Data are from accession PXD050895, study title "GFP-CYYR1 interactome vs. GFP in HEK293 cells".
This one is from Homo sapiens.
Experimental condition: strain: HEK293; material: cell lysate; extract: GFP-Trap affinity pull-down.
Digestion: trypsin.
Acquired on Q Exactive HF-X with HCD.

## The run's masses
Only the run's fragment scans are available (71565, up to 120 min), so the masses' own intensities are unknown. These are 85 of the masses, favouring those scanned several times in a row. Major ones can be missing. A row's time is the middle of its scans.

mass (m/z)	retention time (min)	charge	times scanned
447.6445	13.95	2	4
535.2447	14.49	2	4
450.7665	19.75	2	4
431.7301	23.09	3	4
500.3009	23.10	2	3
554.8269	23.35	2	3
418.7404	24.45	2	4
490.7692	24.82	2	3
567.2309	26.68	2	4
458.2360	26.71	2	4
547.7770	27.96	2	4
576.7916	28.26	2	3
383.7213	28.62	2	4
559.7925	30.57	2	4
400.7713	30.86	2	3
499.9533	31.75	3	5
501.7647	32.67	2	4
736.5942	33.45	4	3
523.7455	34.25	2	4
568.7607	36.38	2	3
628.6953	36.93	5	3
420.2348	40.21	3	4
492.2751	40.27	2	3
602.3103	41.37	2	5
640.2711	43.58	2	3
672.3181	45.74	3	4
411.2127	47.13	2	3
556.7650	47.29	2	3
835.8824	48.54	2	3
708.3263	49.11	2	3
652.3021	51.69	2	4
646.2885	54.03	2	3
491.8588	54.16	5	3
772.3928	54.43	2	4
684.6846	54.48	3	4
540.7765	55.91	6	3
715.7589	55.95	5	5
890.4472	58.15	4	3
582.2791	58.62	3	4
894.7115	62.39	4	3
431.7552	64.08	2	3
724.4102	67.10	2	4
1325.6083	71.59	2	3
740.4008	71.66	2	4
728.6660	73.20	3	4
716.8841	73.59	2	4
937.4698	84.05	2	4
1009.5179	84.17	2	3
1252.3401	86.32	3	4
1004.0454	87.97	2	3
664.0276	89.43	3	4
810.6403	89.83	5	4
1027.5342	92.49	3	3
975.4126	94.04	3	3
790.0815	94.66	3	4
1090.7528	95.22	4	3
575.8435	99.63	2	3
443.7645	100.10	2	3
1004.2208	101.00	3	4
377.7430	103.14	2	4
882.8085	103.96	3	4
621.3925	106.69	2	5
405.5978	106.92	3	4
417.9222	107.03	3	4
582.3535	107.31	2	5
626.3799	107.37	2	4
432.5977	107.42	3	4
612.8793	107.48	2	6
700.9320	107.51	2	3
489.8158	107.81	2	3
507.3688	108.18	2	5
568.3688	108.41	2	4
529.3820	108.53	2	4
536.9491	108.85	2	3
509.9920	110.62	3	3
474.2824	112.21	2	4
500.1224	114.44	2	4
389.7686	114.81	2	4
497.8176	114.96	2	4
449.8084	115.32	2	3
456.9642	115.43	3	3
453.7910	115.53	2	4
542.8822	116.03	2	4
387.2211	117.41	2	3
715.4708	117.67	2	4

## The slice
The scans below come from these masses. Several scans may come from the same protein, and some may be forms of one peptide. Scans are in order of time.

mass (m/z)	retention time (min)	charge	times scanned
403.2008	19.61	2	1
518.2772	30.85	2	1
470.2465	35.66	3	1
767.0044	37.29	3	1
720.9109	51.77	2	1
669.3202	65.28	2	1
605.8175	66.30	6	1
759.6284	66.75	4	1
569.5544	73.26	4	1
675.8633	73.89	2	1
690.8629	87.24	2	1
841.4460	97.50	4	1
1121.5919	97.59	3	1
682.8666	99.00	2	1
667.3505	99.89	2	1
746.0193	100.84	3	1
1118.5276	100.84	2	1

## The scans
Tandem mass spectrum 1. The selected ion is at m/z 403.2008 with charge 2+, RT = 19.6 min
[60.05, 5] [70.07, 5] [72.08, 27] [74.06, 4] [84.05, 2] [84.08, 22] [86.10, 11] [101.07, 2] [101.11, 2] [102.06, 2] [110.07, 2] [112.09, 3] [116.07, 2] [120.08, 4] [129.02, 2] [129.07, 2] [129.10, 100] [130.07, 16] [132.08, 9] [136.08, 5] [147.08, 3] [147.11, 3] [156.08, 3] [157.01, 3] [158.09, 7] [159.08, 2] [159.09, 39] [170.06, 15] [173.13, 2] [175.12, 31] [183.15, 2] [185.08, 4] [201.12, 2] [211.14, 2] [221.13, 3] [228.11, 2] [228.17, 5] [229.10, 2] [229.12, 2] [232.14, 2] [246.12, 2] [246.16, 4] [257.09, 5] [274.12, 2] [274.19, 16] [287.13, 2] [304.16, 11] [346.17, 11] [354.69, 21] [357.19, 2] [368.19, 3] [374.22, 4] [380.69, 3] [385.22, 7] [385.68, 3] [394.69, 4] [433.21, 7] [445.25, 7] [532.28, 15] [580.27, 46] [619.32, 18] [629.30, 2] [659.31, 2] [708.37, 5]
Peaks accounted for: y1 175.12; y2 246.16; y3 374.22; y4 445.25; y5 532.28; y6 619.32; b2 274.12; y1-NH3 158.09; y3-NH3 357.19; a2 246.12; parent-NH3(2+) 394.69; int(SAQ) 287.13; imm(S) 60.05; imm(Q-NH3) 84.05; imm(Q) 101.07; imm(R-NH3) 112.09; imm(W) 159.09
Candidate peptides:
1. WSSAQAR, near certain, 99%

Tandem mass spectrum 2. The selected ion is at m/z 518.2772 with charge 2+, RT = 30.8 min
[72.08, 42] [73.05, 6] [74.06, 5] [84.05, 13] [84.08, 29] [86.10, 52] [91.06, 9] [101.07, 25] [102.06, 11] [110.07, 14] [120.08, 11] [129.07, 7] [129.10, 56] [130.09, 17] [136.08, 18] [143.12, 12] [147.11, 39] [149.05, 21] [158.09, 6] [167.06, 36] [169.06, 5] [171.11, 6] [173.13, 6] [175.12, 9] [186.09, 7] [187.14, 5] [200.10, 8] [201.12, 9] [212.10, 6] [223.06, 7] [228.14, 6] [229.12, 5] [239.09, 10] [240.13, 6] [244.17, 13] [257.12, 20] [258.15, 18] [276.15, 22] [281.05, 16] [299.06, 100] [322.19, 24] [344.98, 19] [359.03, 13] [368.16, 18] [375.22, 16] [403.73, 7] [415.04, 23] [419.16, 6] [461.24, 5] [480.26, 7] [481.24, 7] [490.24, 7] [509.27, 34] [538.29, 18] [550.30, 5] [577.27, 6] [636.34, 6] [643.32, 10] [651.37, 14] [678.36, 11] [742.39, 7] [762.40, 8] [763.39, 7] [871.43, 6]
Peaks accounted for: y1 147.11; y2 276.15; y3 375.22; y4 538.29; y5 651.37; b2 186.09; b3 257.12; y1-H2O 129.10; y1-NH3 130.09; y2-H2O 258.15; y6-NH3 762.40; b2-NH3 169.06; b4-NH3 368.16; b5-H2O 480.26; b5-NH3 481.24; b6-H2O 643.32; b7-H2O 742.39; b8-H2O 871.43; a1 101.07; a2 158.09; parent-H2O(2+) 509.27; int(GA) 129.07; int(AQ) 200.10; int(VE-CO) 201.12; int(VE) 229.12; imm(V) 72.08; imm(E-H2O) 84.05; imm(K-NH3) 84.08; imm(L/I) 86.10; imm(E) 102.06; imm(Y) 136.08
Candidate peptides:
1. QGAQLYVEK, near certain, 99%

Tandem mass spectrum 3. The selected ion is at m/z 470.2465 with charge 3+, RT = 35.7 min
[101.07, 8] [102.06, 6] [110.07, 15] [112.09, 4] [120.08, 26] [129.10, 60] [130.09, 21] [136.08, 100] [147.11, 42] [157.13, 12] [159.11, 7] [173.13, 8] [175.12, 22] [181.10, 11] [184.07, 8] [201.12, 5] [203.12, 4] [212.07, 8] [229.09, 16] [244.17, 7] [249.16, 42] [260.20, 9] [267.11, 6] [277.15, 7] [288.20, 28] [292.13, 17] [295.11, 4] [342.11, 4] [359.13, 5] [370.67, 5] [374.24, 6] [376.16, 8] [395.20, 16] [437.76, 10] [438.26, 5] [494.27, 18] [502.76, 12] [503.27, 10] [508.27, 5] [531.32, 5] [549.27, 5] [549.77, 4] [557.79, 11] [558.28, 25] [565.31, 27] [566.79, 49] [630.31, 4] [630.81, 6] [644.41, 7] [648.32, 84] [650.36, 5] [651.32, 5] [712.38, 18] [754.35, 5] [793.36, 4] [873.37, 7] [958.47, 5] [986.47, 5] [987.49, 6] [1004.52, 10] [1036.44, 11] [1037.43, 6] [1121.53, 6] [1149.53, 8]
Peaks accounted for: y1 147.11; y2 260.20; y3 374.24; y4 503.27; y8 1004.52; y8(2+) 502.76; y9(2+) 566.79; y10(2+) 648.32; b2 277.15; b9 1149.53; y1-H2O 129.10; y1-NH3 130.09; y8-NH3 987.49; y9-H2O(2+) 557.79; y9-NH3(2+) 558.28; a2 249.16; a9 1121.53; int(YQ) 292.13; imm(Q) 101.07; imm(E) 102.06; imm(R-NH3) 112.09; imm(Y) 136.08
Candidate peptides:
1. IYQMVRDENLK, near certain, 99%
Probably mixed in: NNFAVGYR, charge 2, m/z 470.74; its peaks: y1 175.12; b2 229.09; b3 376.16; y3 395.20; y4 494.27; y5 565.31; y6 712.38

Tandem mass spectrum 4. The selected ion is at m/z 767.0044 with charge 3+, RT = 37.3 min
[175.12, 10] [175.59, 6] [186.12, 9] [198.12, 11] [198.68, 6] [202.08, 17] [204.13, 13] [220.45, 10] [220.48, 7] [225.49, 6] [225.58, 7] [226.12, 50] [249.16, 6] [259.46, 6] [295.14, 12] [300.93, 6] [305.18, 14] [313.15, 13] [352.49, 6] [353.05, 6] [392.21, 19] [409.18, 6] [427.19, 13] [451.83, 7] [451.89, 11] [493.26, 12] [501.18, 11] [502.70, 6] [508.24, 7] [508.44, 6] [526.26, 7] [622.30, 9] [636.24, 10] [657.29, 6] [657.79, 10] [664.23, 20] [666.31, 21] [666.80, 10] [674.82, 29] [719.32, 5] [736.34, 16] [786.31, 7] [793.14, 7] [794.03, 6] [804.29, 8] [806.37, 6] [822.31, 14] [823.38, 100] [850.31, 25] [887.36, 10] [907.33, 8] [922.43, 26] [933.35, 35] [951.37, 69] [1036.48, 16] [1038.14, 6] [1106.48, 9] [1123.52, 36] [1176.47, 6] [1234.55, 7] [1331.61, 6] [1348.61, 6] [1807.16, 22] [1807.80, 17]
Peaks accounted for: y2 204.13; y3 305.18; y4 392.21; y5 493.26; y6 622.30; y7 736.34; y8 823.38; y9 922.43; y10 1036.48; y11 1123.52; y13 1348.61; y13(2+) 674.82; b4 501.18; b5 664.23; b6 850.31; b7 951.37; b9 1176.47; y2-H2O 186.12; y7-NH3 719.32; y11-NH3 1106.48; y12-NH3 1234.55; y13-NH3 1331.61; y13-NH3(2+) 666.31; b7-CH4SO 887.36; b7-H2O 933.35; a5 636.24; int(PQ-CO) 198.12; int(SN) 202.08; int(PQ) 226.12; int(PQS-H2O) 295.14; int(PQS) 313.15; int(PQSN) 427.19; int(PQSNV) 526.26
Candidate peptides:
1. M(+15.99)SEHYWTPQSNVSNETSTGK, near certain, 99%

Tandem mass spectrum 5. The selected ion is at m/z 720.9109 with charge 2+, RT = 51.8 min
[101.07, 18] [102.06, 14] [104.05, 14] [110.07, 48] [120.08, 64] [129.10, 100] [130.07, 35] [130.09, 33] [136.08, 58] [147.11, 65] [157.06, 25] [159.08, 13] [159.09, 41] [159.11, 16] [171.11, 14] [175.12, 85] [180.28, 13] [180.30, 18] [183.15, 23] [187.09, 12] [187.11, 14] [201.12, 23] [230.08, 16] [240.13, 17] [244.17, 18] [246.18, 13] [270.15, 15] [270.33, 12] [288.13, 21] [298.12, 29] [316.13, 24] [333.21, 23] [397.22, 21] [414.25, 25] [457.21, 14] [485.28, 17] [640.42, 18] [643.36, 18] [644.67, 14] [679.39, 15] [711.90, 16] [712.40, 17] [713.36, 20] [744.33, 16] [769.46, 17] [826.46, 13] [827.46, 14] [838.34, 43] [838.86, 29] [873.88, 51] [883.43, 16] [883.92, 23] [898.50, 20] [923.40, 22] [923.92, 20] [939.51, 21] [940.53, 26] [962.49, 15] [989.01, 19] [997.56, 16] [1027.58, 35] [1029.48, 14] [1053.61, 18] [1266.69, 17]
Peaks accounted for: y1 175.12; y4 414.25; y6 640.42; y7 769.46; y8 898.50; y9 997.56; b9 1027.58; b12 1266.69; y4-NH3 397.22; b2-H2O 157.06; b3-H2O 270.15; parent-H2O(2+) 711.90; parent-NH3(2+) 712.40; int(PAA) 240.13; imm(E) 102.06
Candidate peptides:
1. SSIRVEEIIPAAR, near certain, 99%

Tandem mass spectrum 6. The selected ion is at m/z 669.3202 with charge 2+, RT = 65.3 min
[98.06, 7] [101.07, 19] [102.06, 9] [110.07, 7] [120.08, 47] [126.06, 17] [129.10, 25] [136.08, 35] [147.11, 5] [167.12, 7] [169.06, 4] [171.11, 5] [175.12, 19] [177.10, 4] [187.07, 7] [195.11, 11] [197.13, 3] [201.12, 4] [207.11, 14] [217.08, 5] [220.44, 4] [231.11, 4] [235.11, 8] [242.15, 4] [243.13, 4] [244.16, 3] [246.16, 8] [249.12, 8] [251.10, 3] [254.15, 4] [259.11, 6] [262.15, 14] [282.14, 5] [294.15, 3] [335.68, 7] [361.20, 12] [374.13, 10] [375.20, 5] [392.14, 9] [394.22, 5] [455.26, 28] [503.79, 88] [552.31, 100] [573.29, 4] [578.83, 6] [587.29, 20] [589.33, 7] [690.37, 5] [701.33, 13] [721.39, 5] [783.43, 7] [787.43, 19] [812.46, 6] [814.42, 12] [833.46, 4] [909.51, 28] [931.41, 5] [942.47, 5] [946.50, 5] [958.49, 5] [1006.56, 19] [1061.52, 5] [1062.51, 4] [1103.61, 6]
Peaks accounted for: y1 175.12; y2 262.15; y5 573.29; y6(2+) 335.68; y7 783.43; y8 946.50; y9 1061.52; b3 392.14; b2-H2O 259.11; b3-H2O 374.13; a1 102.06; a2 249.12; imm(F) 120.08; imm(Y) 136.08
Candidate peptides:
1. EFDYLPPVDSR, near certain, 99%

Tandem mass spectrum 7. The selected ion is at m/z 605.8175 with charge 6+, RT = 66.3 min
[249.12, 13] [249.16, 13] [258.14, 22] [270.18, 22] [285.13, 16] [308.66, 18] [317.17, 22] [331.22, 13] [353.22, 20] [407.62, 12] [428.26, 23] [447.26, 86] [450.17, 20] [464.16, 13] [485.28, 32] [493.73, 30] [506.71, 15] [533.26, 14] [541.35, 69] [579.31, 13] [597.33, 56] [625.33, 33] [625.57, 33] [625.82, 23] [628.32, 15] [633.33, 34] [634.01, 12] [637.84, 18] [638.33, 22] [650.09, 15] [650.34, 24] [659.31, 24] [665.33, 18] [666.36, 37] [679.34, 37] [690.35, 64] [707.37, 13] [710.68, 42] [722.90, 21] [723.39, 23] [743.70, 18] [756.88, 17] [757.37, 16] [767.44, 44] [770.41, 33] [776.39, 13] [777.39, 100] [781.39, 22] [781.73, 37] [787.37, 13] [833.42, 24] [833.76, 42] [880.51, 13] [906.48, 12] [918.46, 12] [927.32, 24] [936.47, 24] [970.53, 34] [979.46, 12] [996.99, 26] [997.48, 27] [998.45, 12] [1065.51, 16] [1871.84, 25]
Peaks accounted for: y2 331.22; y12(2+) 756.88; y17(2+) 996.99; y18(2+) 1065.51; y18(3+) 710.68; y19(3+) 743.70; y20(3+) 781.39; y22(3+) 833.42; b6 628.32; y22(3+) 13C 833.76
Candidate peptides:
1. VALTENYELVGVIVHSGQAHAGHYYSFIKDRR, very likely, 90%

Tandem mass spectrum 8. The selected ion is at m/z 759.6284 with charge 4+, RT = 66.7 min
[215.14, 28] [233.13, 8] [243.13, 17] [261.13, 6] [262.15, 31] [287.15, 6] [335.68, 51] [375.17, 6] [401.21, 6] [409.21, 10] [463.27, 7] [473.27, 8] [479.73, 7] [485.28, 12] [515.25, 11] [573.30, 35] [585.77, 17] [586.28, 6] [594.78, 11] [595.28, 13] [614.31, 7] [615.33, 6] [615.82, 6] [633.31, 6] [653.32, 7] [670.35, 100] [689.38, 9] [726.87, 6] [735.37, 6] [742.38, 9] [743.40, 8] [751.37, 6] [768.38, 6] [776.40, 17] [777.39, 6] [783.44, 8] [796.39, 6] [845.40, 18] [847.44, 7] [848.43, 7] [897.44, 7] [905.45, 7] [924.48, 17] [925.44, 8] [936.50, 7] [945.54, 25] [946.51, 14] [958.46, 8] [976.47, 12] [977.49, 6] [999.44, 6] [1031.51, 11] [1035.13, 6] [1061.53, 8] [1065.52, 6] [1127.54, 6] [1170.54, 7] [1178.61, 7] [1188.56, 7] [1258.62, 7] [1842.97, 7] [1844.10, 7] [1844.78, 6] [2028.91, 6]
Compared with scan 6, this peptide measures about 1697.86 Da heavier. Recurring here: that scan's y2, y5, y6(2+), y7, y8 and y9.
Peaks accounted for: y2 262.15; y5 573.30; y5(2+) 287.15; y6 670.35; y6(2+) 335.68; y7 783.44; y8 946.51; y9 1061.53; y16(2+) 924.48; b2 243.13; b8 976.47; b10 1188.56; b10(2+) 594.78; b13(2+) 735.37; b24(3+) 925.44; y6-NH3 653.32; b8-H2O 958.46; b8-H2O(2+) 479.73; b10-H2O 1170.54; b10-H2O(2+) 585.77; b16-H2O(2+) 905.45; a2 215.14; int(PPVD) 409.21; b10(2+) 13C 595.28
Candidate peptides:
1. ELLSMHHQPDPALTKEFDYLPPVDSR, very likely, 90%

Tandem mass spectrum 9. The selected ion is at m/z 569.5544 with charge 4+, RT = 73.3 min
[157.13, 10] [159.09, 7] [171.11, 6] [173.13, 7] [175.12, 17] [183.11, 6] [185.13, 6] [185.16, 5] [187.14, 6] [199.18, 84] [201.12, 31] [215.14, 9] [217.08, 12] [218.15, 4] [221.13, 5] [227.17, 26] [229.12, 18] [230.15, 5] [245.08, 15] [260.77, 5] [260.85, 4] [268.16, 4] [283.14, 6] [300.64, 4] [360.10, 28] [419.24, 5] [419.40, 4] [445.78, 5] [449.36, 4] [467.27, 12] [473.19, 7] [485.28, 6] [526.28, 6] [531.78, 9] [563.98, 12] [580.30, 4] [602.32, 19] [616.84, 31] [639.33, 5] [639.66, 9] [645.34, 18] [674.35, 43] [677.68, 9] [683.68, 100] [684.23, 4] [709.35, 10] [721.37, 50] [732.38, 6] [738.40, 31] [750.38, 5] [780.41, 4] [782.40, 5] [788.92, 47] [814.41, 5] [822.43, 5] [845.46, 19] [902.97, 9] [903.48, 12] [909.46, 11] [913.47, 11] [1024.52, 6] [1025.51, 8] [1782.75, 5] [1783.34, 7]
Peaks accounted for: y1 175.12; y3 419.24; y8(2+) 467.27; y9(2+) 531.78; y11(2+) 616.84; y12(2+) 674.35; y13(2+) 738.40; y14(2+) 788.92; y14(3+) 526.28; y15(2+) 845.46; y15(3+) 563.98; y16(3+) 602.32; y17(3+) 645.34; y18(3+) 683.68; y19(3+) 721.37; b2 227.17; y6-NH3 732.38; y14-NH3(2+) 780.41; b9-H2O 1025.51; a2 199.18; int(AL-CO) 157.13; int(GI) 171.11; int(LS-CO) 173.13; int(LS-H2O) 183.11; int(AL) 185.13; int(LT-CO) 187.14; int(LS) 201.12; int(LT) 215.14; int(DE-CO) 217.08; int(LD) 229.12; int(TK) 230.15; int(DE) 245.08; int(DED) 360.10; int(LDED) 473.19
Candidate peptides:
1. LLDEDLTKDGIEALSSRPFR, near certain, 99%

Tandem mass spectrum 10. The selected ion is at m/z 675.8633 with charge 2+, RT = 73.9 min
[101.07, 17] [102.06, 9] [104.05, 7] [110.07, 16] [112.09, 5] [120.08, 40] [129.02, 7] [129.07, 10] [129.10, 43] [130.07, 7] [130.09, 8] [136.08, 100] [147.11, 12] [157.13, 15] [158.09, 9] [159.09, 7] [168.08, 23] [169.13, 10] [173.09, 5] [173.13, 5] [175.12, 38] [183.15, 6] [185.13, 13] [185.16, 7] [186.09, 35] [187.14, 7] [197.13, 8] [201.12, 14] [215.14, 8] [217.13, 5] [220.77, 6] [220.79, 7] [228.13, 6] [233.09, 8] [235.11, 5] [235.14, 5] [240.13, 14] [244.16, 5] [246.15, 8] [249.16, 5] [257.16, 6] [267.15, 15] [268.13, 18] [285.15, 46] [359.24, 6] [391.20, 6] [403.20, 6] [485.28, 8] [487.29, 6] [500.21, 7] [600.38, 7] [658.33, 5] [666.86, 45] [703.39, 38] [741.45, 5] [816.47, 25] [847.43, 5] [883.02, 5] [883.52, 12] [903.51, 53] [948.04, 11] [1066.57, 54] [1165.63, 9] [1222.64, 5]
Peaks accounted for: y1 175.12; y2 246.15; y3 359.24; y4 487.29; y5 600.38; y6 703.39; y7 816.47; y8 903.51; y9 1066.57; y10 1165.63; y11 1222.64; b2 186.09; b3 285.15; b2-H2O 168.08; b3-H2O 267.15; b3-NH3 268.13; a1 101.07; a2 158.09; a3 257.16; parent-H2O(2+) 666.86; int(LA-CO) 157.13; int(SI-CO) 173.13; int(LA) 185.13; int(SI) 201.12; imm(R-NH3) 112.09; imm(Y) 136.08
Candidate peptides:
1. QGVYSICLQLAR, near certain, 99%

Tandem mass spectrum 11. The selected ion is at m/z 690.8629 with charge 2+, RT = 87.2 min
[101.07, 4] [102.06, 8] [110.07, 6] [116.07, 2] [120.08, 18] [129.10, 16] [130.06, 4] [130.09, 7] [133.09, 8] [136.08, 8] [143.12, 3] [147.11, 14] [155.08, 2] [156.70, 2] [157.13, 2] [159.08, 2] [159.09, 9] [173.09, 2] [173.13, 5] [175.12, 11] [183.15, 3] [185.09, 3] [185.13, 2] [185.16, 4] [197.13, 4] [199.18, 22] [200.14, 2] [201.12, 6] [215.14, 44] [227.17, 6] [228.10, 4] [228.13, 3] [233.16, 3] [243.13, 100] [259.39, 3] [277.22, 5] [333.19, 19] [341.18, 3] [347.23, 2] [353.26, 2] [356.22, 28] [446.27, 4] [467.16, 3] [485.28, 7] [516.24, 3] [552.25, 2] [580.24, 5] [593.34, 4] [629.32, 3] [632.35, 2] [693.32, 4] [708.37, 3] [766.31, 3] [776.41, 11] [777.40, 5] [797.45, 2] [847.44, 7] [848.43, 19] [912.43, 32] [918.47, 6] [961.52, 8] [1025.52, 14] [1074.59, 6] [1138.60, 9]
Peaks accounted for: y1 147.11; y2 333.19; y3 446.27; y4 593.34; y5 708.37; y7 912.43; y8 1025.52; y9 1138.60; b2 243.13; b3 356.22; y1-H2O 129.10; y1-NH3 130.09; y7-CH4SO 848.43; y8-CH4SO 961.52; a2 215.14; int(LI-CO) 199.18; int(LI) 227.17; int(GM(+15.99)DF) 467.16; imm(E) 102.06; imm(F) 120.08; imm(W) 159.09
Candidate peptides:
1. LELIGM(+15.99)DFIWK, near certain, 99%

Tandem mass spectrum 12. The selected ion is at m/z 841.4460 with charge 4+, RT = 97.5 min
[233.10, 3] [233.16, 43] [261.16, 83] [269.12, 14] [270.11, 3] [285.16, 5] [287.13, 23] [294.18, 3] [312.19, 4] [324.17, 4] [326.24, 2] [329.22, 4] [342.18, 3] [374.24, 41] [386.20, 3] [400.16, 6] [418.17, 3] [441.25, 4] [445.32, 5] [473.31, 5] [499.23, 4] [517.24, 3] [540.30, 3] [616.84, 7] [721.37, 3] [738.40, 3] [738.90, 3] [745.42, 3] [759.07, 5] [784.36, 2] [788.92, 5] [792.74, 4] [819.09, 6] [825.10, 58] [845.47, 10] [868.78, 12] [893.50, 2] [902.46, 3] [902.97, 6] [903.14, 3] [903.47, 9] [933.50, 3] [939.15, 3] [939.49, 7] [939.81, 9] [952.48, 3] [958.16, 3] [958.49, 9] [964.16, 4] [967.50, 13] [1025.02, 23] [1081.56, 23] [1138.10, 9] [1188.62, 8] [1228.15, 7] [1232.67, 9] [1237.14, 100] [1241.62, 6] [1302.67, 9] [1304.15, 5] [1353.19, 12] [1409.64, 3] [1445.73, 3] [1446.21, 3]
Against scan 9, this peptide measures about 1087.57 Da heavier. The peaks in common include scan 9's y11(2+), y13(2+), y14(2+), y15(2+) and y19(3+).
Peaks accounted for: y11 1232.67; y11(2+) 616.84; y13(2+) 738.40; y14(2+) 788.92; y15(2+) 845.47; y16(2+) 902.97; y17(2+) 967.50; y18(2+) 1025.02; y19(2+) 1081.56; y19(3+) 721.37; y20(2+) 1138.10; y20(3+) 759.07; y21(2+) 1188.62; y22(2+) 1237.14; y22(3+) 825.10; y23(2+) 1302.67; y23(3+) 868.78; y24(2+) 1353.19; y24(3+) 902.46; y26(2+) 1445.73; y26(3+) 964.16; b2 261.16; b3 374.24; b4 473.31; y17-H2O(2+) 958.49; a2 233.16; a4 445.32; int(TM) 233.10; int(GQT-H2O) 269.12; int(VGQ) 285.16; int(GQT) 287.13; int(PTL-H2O) 294.18; int(PTL) 312.19; int(LLV) 326.24; int(VGQT) 386.20; int(GQTM) 418.17; int(PTLLD) 540.30; y13(2+) 13C 738.90; y16(2+) 13C 903.47
Candidate peptides:
1. FLLVGQTMPTLLDEDLTKDGIEALSSRPFR, near certain, 99%

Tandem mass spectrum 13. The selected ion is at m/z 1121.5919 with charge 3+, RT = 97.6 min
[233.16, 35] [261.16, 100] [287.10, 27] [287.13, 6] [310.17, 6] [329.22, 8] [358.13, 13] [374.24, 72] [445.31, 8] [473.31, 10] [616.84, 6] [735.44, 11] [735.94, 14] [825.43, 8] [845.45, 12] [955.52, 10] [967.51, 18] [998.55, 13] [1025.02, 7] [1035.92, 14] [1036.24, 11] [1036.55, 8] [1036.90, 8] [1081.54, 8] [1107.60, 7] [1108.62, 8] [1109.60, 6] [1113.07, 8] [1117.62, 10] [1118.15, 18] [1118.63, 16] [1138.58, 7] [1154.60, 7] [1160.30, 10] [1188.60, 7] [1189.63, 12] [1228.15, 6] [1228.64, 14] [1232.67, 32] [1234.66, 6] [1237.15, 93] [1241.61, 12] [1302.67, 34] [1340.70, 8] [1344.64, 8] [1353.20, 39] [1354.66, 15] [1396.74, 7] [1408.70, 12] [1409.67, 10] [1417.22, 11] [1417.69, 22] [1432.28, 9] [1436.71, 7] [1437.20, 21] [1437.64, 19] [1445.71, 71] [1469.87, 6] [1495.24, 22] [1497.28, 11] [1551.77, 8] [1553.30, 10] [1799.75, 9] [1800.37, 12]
The same neutral mass as scan 12, in a different charge state and at about the same time. The peaks in common include scan 12's y17(2+), y18(2+), y19(2+), y21(2+), y22(2+), y23(2+), y24(2+) and y26(2+).
Peaks accounted for: y11 1232.67; y11(2+) 616.84; y15(2+) 845.45; y17(2+) 967.51; y18(2+) 1025.02; y19(2+) 1081.54; y21(2+) 1188.60; y22(2+) 1237.15; y23(2+) 1302.67; y24(2+) 1353.20; y25(2+) 1417.22; y26(2+) 1445.71; y27(2+) 1495.24; b2 261.16; b3 374.24; b4 473.31; y22-H2O(2+) 1228.15; y22-NH3(2+) 1228.64; y25-NH3(2+) 1408.70; y26-H2O(2+) 1436.71; y26-NH3(2+) 1437.20; a2 233.16; a4 445.31; int(GQT) 287.13
Candidate peptides:
1. FLLVGQTMPTLLDEDLTKDGIEALSSRPFR, very likely, 90%

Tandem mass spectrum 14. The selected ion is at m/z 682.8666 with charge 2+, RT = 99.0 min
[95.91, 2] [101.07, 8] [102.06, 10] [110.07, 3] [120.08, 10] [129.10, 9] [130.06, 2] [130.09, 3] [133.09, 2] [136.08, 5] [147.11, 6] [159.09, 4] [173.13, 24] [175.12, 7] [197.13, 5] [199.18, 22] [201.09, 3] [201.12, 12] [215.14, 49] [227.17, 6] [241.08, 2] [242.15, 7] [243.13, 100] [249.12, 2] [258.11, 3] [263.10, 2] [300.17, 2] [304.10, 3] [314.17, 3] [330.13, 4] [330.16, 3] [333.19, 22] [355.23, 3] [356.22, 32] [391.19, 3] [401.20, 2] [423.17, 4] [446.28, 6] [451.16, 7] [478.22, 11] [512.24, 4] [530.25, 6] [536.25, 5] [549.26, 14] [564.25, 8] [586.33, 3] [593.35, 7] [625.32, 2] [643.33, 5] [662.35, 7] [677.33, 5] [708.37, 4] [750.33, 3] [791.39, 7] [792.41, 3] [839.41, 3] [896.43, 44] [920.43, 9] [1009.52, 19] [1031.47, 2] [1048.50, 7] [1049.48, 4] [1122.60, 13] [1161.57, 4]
Against scan 11, this peptide measures about 15.99 Da lighter. Shared peaks include that scan's b2, b3, y1, y2, y3, y4 and y5. Moved by the same mass: that scan's y7 to 896.43, y8 to 1009.52, y9 to 1122.60.
Peaks accounted for: y1 147.11; y2 333.19; y3 446.28; y4 593.35; y5 708.37; y6 839.41; y7 896.43; y8 1009.52; y9 1122.60; b2 243.13; b3 356.22; y1-H2O 129.10; y1-NH3 130.09; a2 215.14; int(LI-CO) 199.18; int(LI) 227.17; int(DF) 263.10; int(GMD) 304.10; int(GMDF) 451.16; imm(E) 102.06; imm(F) 120.08; imm(W) 159.09
Candidate peptides:
1. LELIGMDFIWK, near certain, 99%
Probably mixed in: SLEAEILQLQEELASSER, charge 3, m/z 682.35; its peaks: y1 175.12; b2 201.12; b3 330.16; y3 391.19; b4 401.20; y4 478.22; b5 530.25; y5 549.26; b6 643.33; y6 662.35; y7 791.39; y8 920.43; y10 1161.57

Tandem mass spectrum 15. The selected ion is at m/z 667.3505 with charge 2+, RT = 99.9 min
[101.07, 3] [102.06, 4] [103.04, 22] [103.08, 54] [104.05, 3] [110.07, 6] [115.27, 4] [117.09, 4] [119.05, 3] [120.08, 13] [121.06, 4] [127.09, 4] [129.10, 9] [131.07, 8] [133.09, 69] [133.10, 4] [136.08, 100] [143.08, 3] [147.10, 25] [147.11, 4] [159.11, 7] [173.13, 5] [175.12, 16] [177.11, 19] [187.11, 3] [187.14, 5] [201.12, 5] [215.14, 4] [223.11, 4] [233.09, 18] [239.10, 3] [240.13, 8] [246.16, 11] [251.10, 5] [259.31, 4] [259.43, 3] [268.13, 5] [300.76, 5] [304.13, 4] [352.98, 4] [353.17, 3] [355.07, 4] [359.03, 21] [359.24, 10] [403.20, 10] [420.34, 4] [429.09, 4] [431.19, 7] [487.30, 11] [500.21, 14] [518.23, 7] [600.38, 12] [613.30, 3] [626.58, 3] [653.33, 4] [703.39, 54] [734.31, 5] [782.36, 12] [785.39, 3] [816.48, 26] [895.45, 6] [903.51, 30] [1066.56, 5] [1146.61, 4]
Against scan 10, this peptide measures about 17.03 Da lighter. Recurring here: that scan's y2, y3, y4, y5, y6, y7, y8 and y9. Moved by the same mass: scan 10's b3 to 268.13.
Peaks accounted for: y1 175.12; y2 246.16; y3 359.24; y4 487.30; y5 600.38; y6 703.39; y7 816.48; y8 903.51; y9 1066.56; b3 268.13; b4 431.19; b5 518.23; b7 734.31; b3-NH3 251.10; b5-H2O 500.21; b6-H2O 613.30; a3 240.13; a4 403.20; int(SI-CO) 173.13; int(SI) 201.12; int(SIC) 304.13; imm(Q) 101.07; imm(Y) 136.08
Candidate peptides:
1. (-17.03)-QGVYSICLQLAR, near certain, 99%

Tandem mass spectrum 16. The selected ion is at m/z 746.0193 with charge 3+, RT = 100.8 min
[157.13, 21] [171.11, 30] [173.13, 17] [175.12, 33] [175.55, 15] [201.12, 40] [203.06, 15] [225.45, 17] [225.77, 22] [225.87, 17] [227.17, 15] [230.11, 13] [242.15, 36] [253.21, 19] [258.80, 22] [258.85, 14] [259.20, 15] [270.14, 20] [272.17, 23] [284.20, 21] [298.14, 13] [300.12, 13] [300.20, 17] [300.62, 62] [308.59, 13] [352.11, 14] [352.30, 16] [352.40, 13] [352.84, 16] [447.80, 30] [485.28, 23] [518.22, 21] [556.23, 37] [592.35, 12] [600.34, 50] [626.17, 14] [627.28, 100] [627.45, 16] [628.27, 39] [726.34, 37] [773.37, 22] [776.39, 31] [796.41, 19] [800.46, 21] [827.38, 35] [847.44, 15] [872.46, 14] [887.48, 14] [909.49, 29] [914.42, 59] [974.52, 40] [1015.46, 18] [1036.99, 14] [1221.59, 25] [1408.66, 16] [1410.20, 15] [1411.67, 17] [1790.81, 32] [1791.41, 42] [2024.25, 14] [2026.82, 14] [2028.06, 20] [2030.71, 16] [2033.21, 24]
Peaks accounted for: y1 175.12; y4 556.23; y5 627.28; y6 726.34; y7 827.38; y8 914.42; y9 1015.46; b2 171.11; b3 284.20; b7 773.37; b8 872.46; b11 1221.59
Candidate peptides:
1. VAIQTMEVSDFTSTVACFMR, near certain, 99%
Probably mixed in: LLGPSAAADILQLSSSLPLQSR, charge 3, m/z 746.42; its peaks: b2 227.17; y5 600.34; b9 796.41; y7 800.46; b10 909.49; y9 974.52

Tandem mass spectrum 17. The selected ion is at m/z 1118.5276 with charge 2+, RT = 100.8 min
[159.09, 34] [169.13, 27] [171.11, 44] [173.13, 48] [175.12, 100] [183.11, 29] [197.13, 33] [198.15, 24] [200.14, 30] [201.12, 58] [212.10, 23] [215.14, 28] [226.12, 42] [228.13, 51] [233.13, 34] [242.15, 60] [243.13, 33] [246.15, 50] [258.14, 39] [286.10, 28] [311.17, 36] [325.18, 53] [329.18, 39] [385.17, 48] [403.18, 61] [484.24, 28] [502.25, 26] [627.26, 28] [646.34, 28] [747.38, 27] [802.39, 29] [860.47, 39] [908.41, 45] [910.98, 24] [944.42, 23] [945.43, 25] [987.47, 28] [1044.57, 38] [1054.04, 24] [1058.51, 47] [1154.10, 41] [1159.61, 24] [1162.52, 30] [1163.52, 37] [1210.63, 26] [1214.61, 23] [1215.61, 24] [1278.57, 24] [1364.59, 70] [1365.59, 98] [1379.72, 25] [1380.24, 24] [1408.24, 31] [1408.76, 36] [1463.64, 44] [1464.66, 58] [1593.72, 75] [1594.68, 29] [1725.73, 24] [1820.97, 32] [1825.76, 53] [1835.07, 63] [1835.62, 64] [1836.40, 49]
The same neutral mass as scan 16, in a different charge state and at about the same time. Shared peaks include that scan's b2, y1 and y5.
Peaks accounted for: y1 175.12; y5 627.26; y10 1162.52; y12 1364.59; y13 1463.64; b2 171.11; y10 13C 1163.52; y12 13C 1365.59
Candidate peptides:
1. VAIQTMEVSDFTSTVACFMR, very likely, 90%

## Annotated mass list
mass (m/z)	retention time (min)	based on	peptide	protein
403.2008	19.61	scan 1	WSSAQAR	USP24
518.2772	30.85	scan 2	QGAQLYVEK	USP24
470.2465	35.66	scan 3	IYQMVRDENLK	USP24
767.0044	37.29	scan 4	M(+15.99)SEHYWTPQSNVSNETSTGK	USP24
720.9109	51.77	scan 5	SSIRVEEIIPAAR	USP24
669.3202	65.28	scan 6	EFDYLPPVDSR	USP24
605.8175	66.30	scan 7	VALTENYELVGVIVHSGQAHAGHYYSFIKDRR	USP24
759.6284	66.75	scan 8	ELLSMHHQPDPALTKEFDYLPPVDSR	USP24
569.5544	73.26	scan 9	LLDEDLTKDGIEALSSRPFR	USP24
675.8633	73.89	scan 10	QGVYSICLQLAR	USP24
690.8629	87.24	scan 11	LELIGM(+15.99)DFIWK	USP24
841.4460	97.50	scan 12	FLLVGQTMPTLLDEDLTKDGIEALSSRPFR	USP24
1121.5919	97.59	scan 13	FLLVGQTMPTLLDEDLTKDGIEALSSRPFR	USP24
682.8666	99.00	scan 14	LELIGMDFIWK	USP24
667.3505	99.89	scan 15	(-17.03)-QGVYSICLQLAR	USP24
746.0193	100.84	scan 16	VAIQTMEVSDFTSTVACFMR	USP24
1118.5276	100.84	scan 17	VAIQTMEVSDFTSTVACFMR	USP24

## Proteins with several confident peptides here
- Scans 1, 2, 3, 4, 5, 6, 7, 8, 9, 10, 11, 12, 13, 14, 15, 16 and 17: 13 peptides of Ubiquitin carboxyl-terminal hydrolase 24 (USP24, Q9UPU5). These scans cover residues 809-828, 1233-1274, 1304-1336, 1658-1683, 1948-1979, 2116-2126, 2329-2335 and 2535-2554 of its 2620 residues.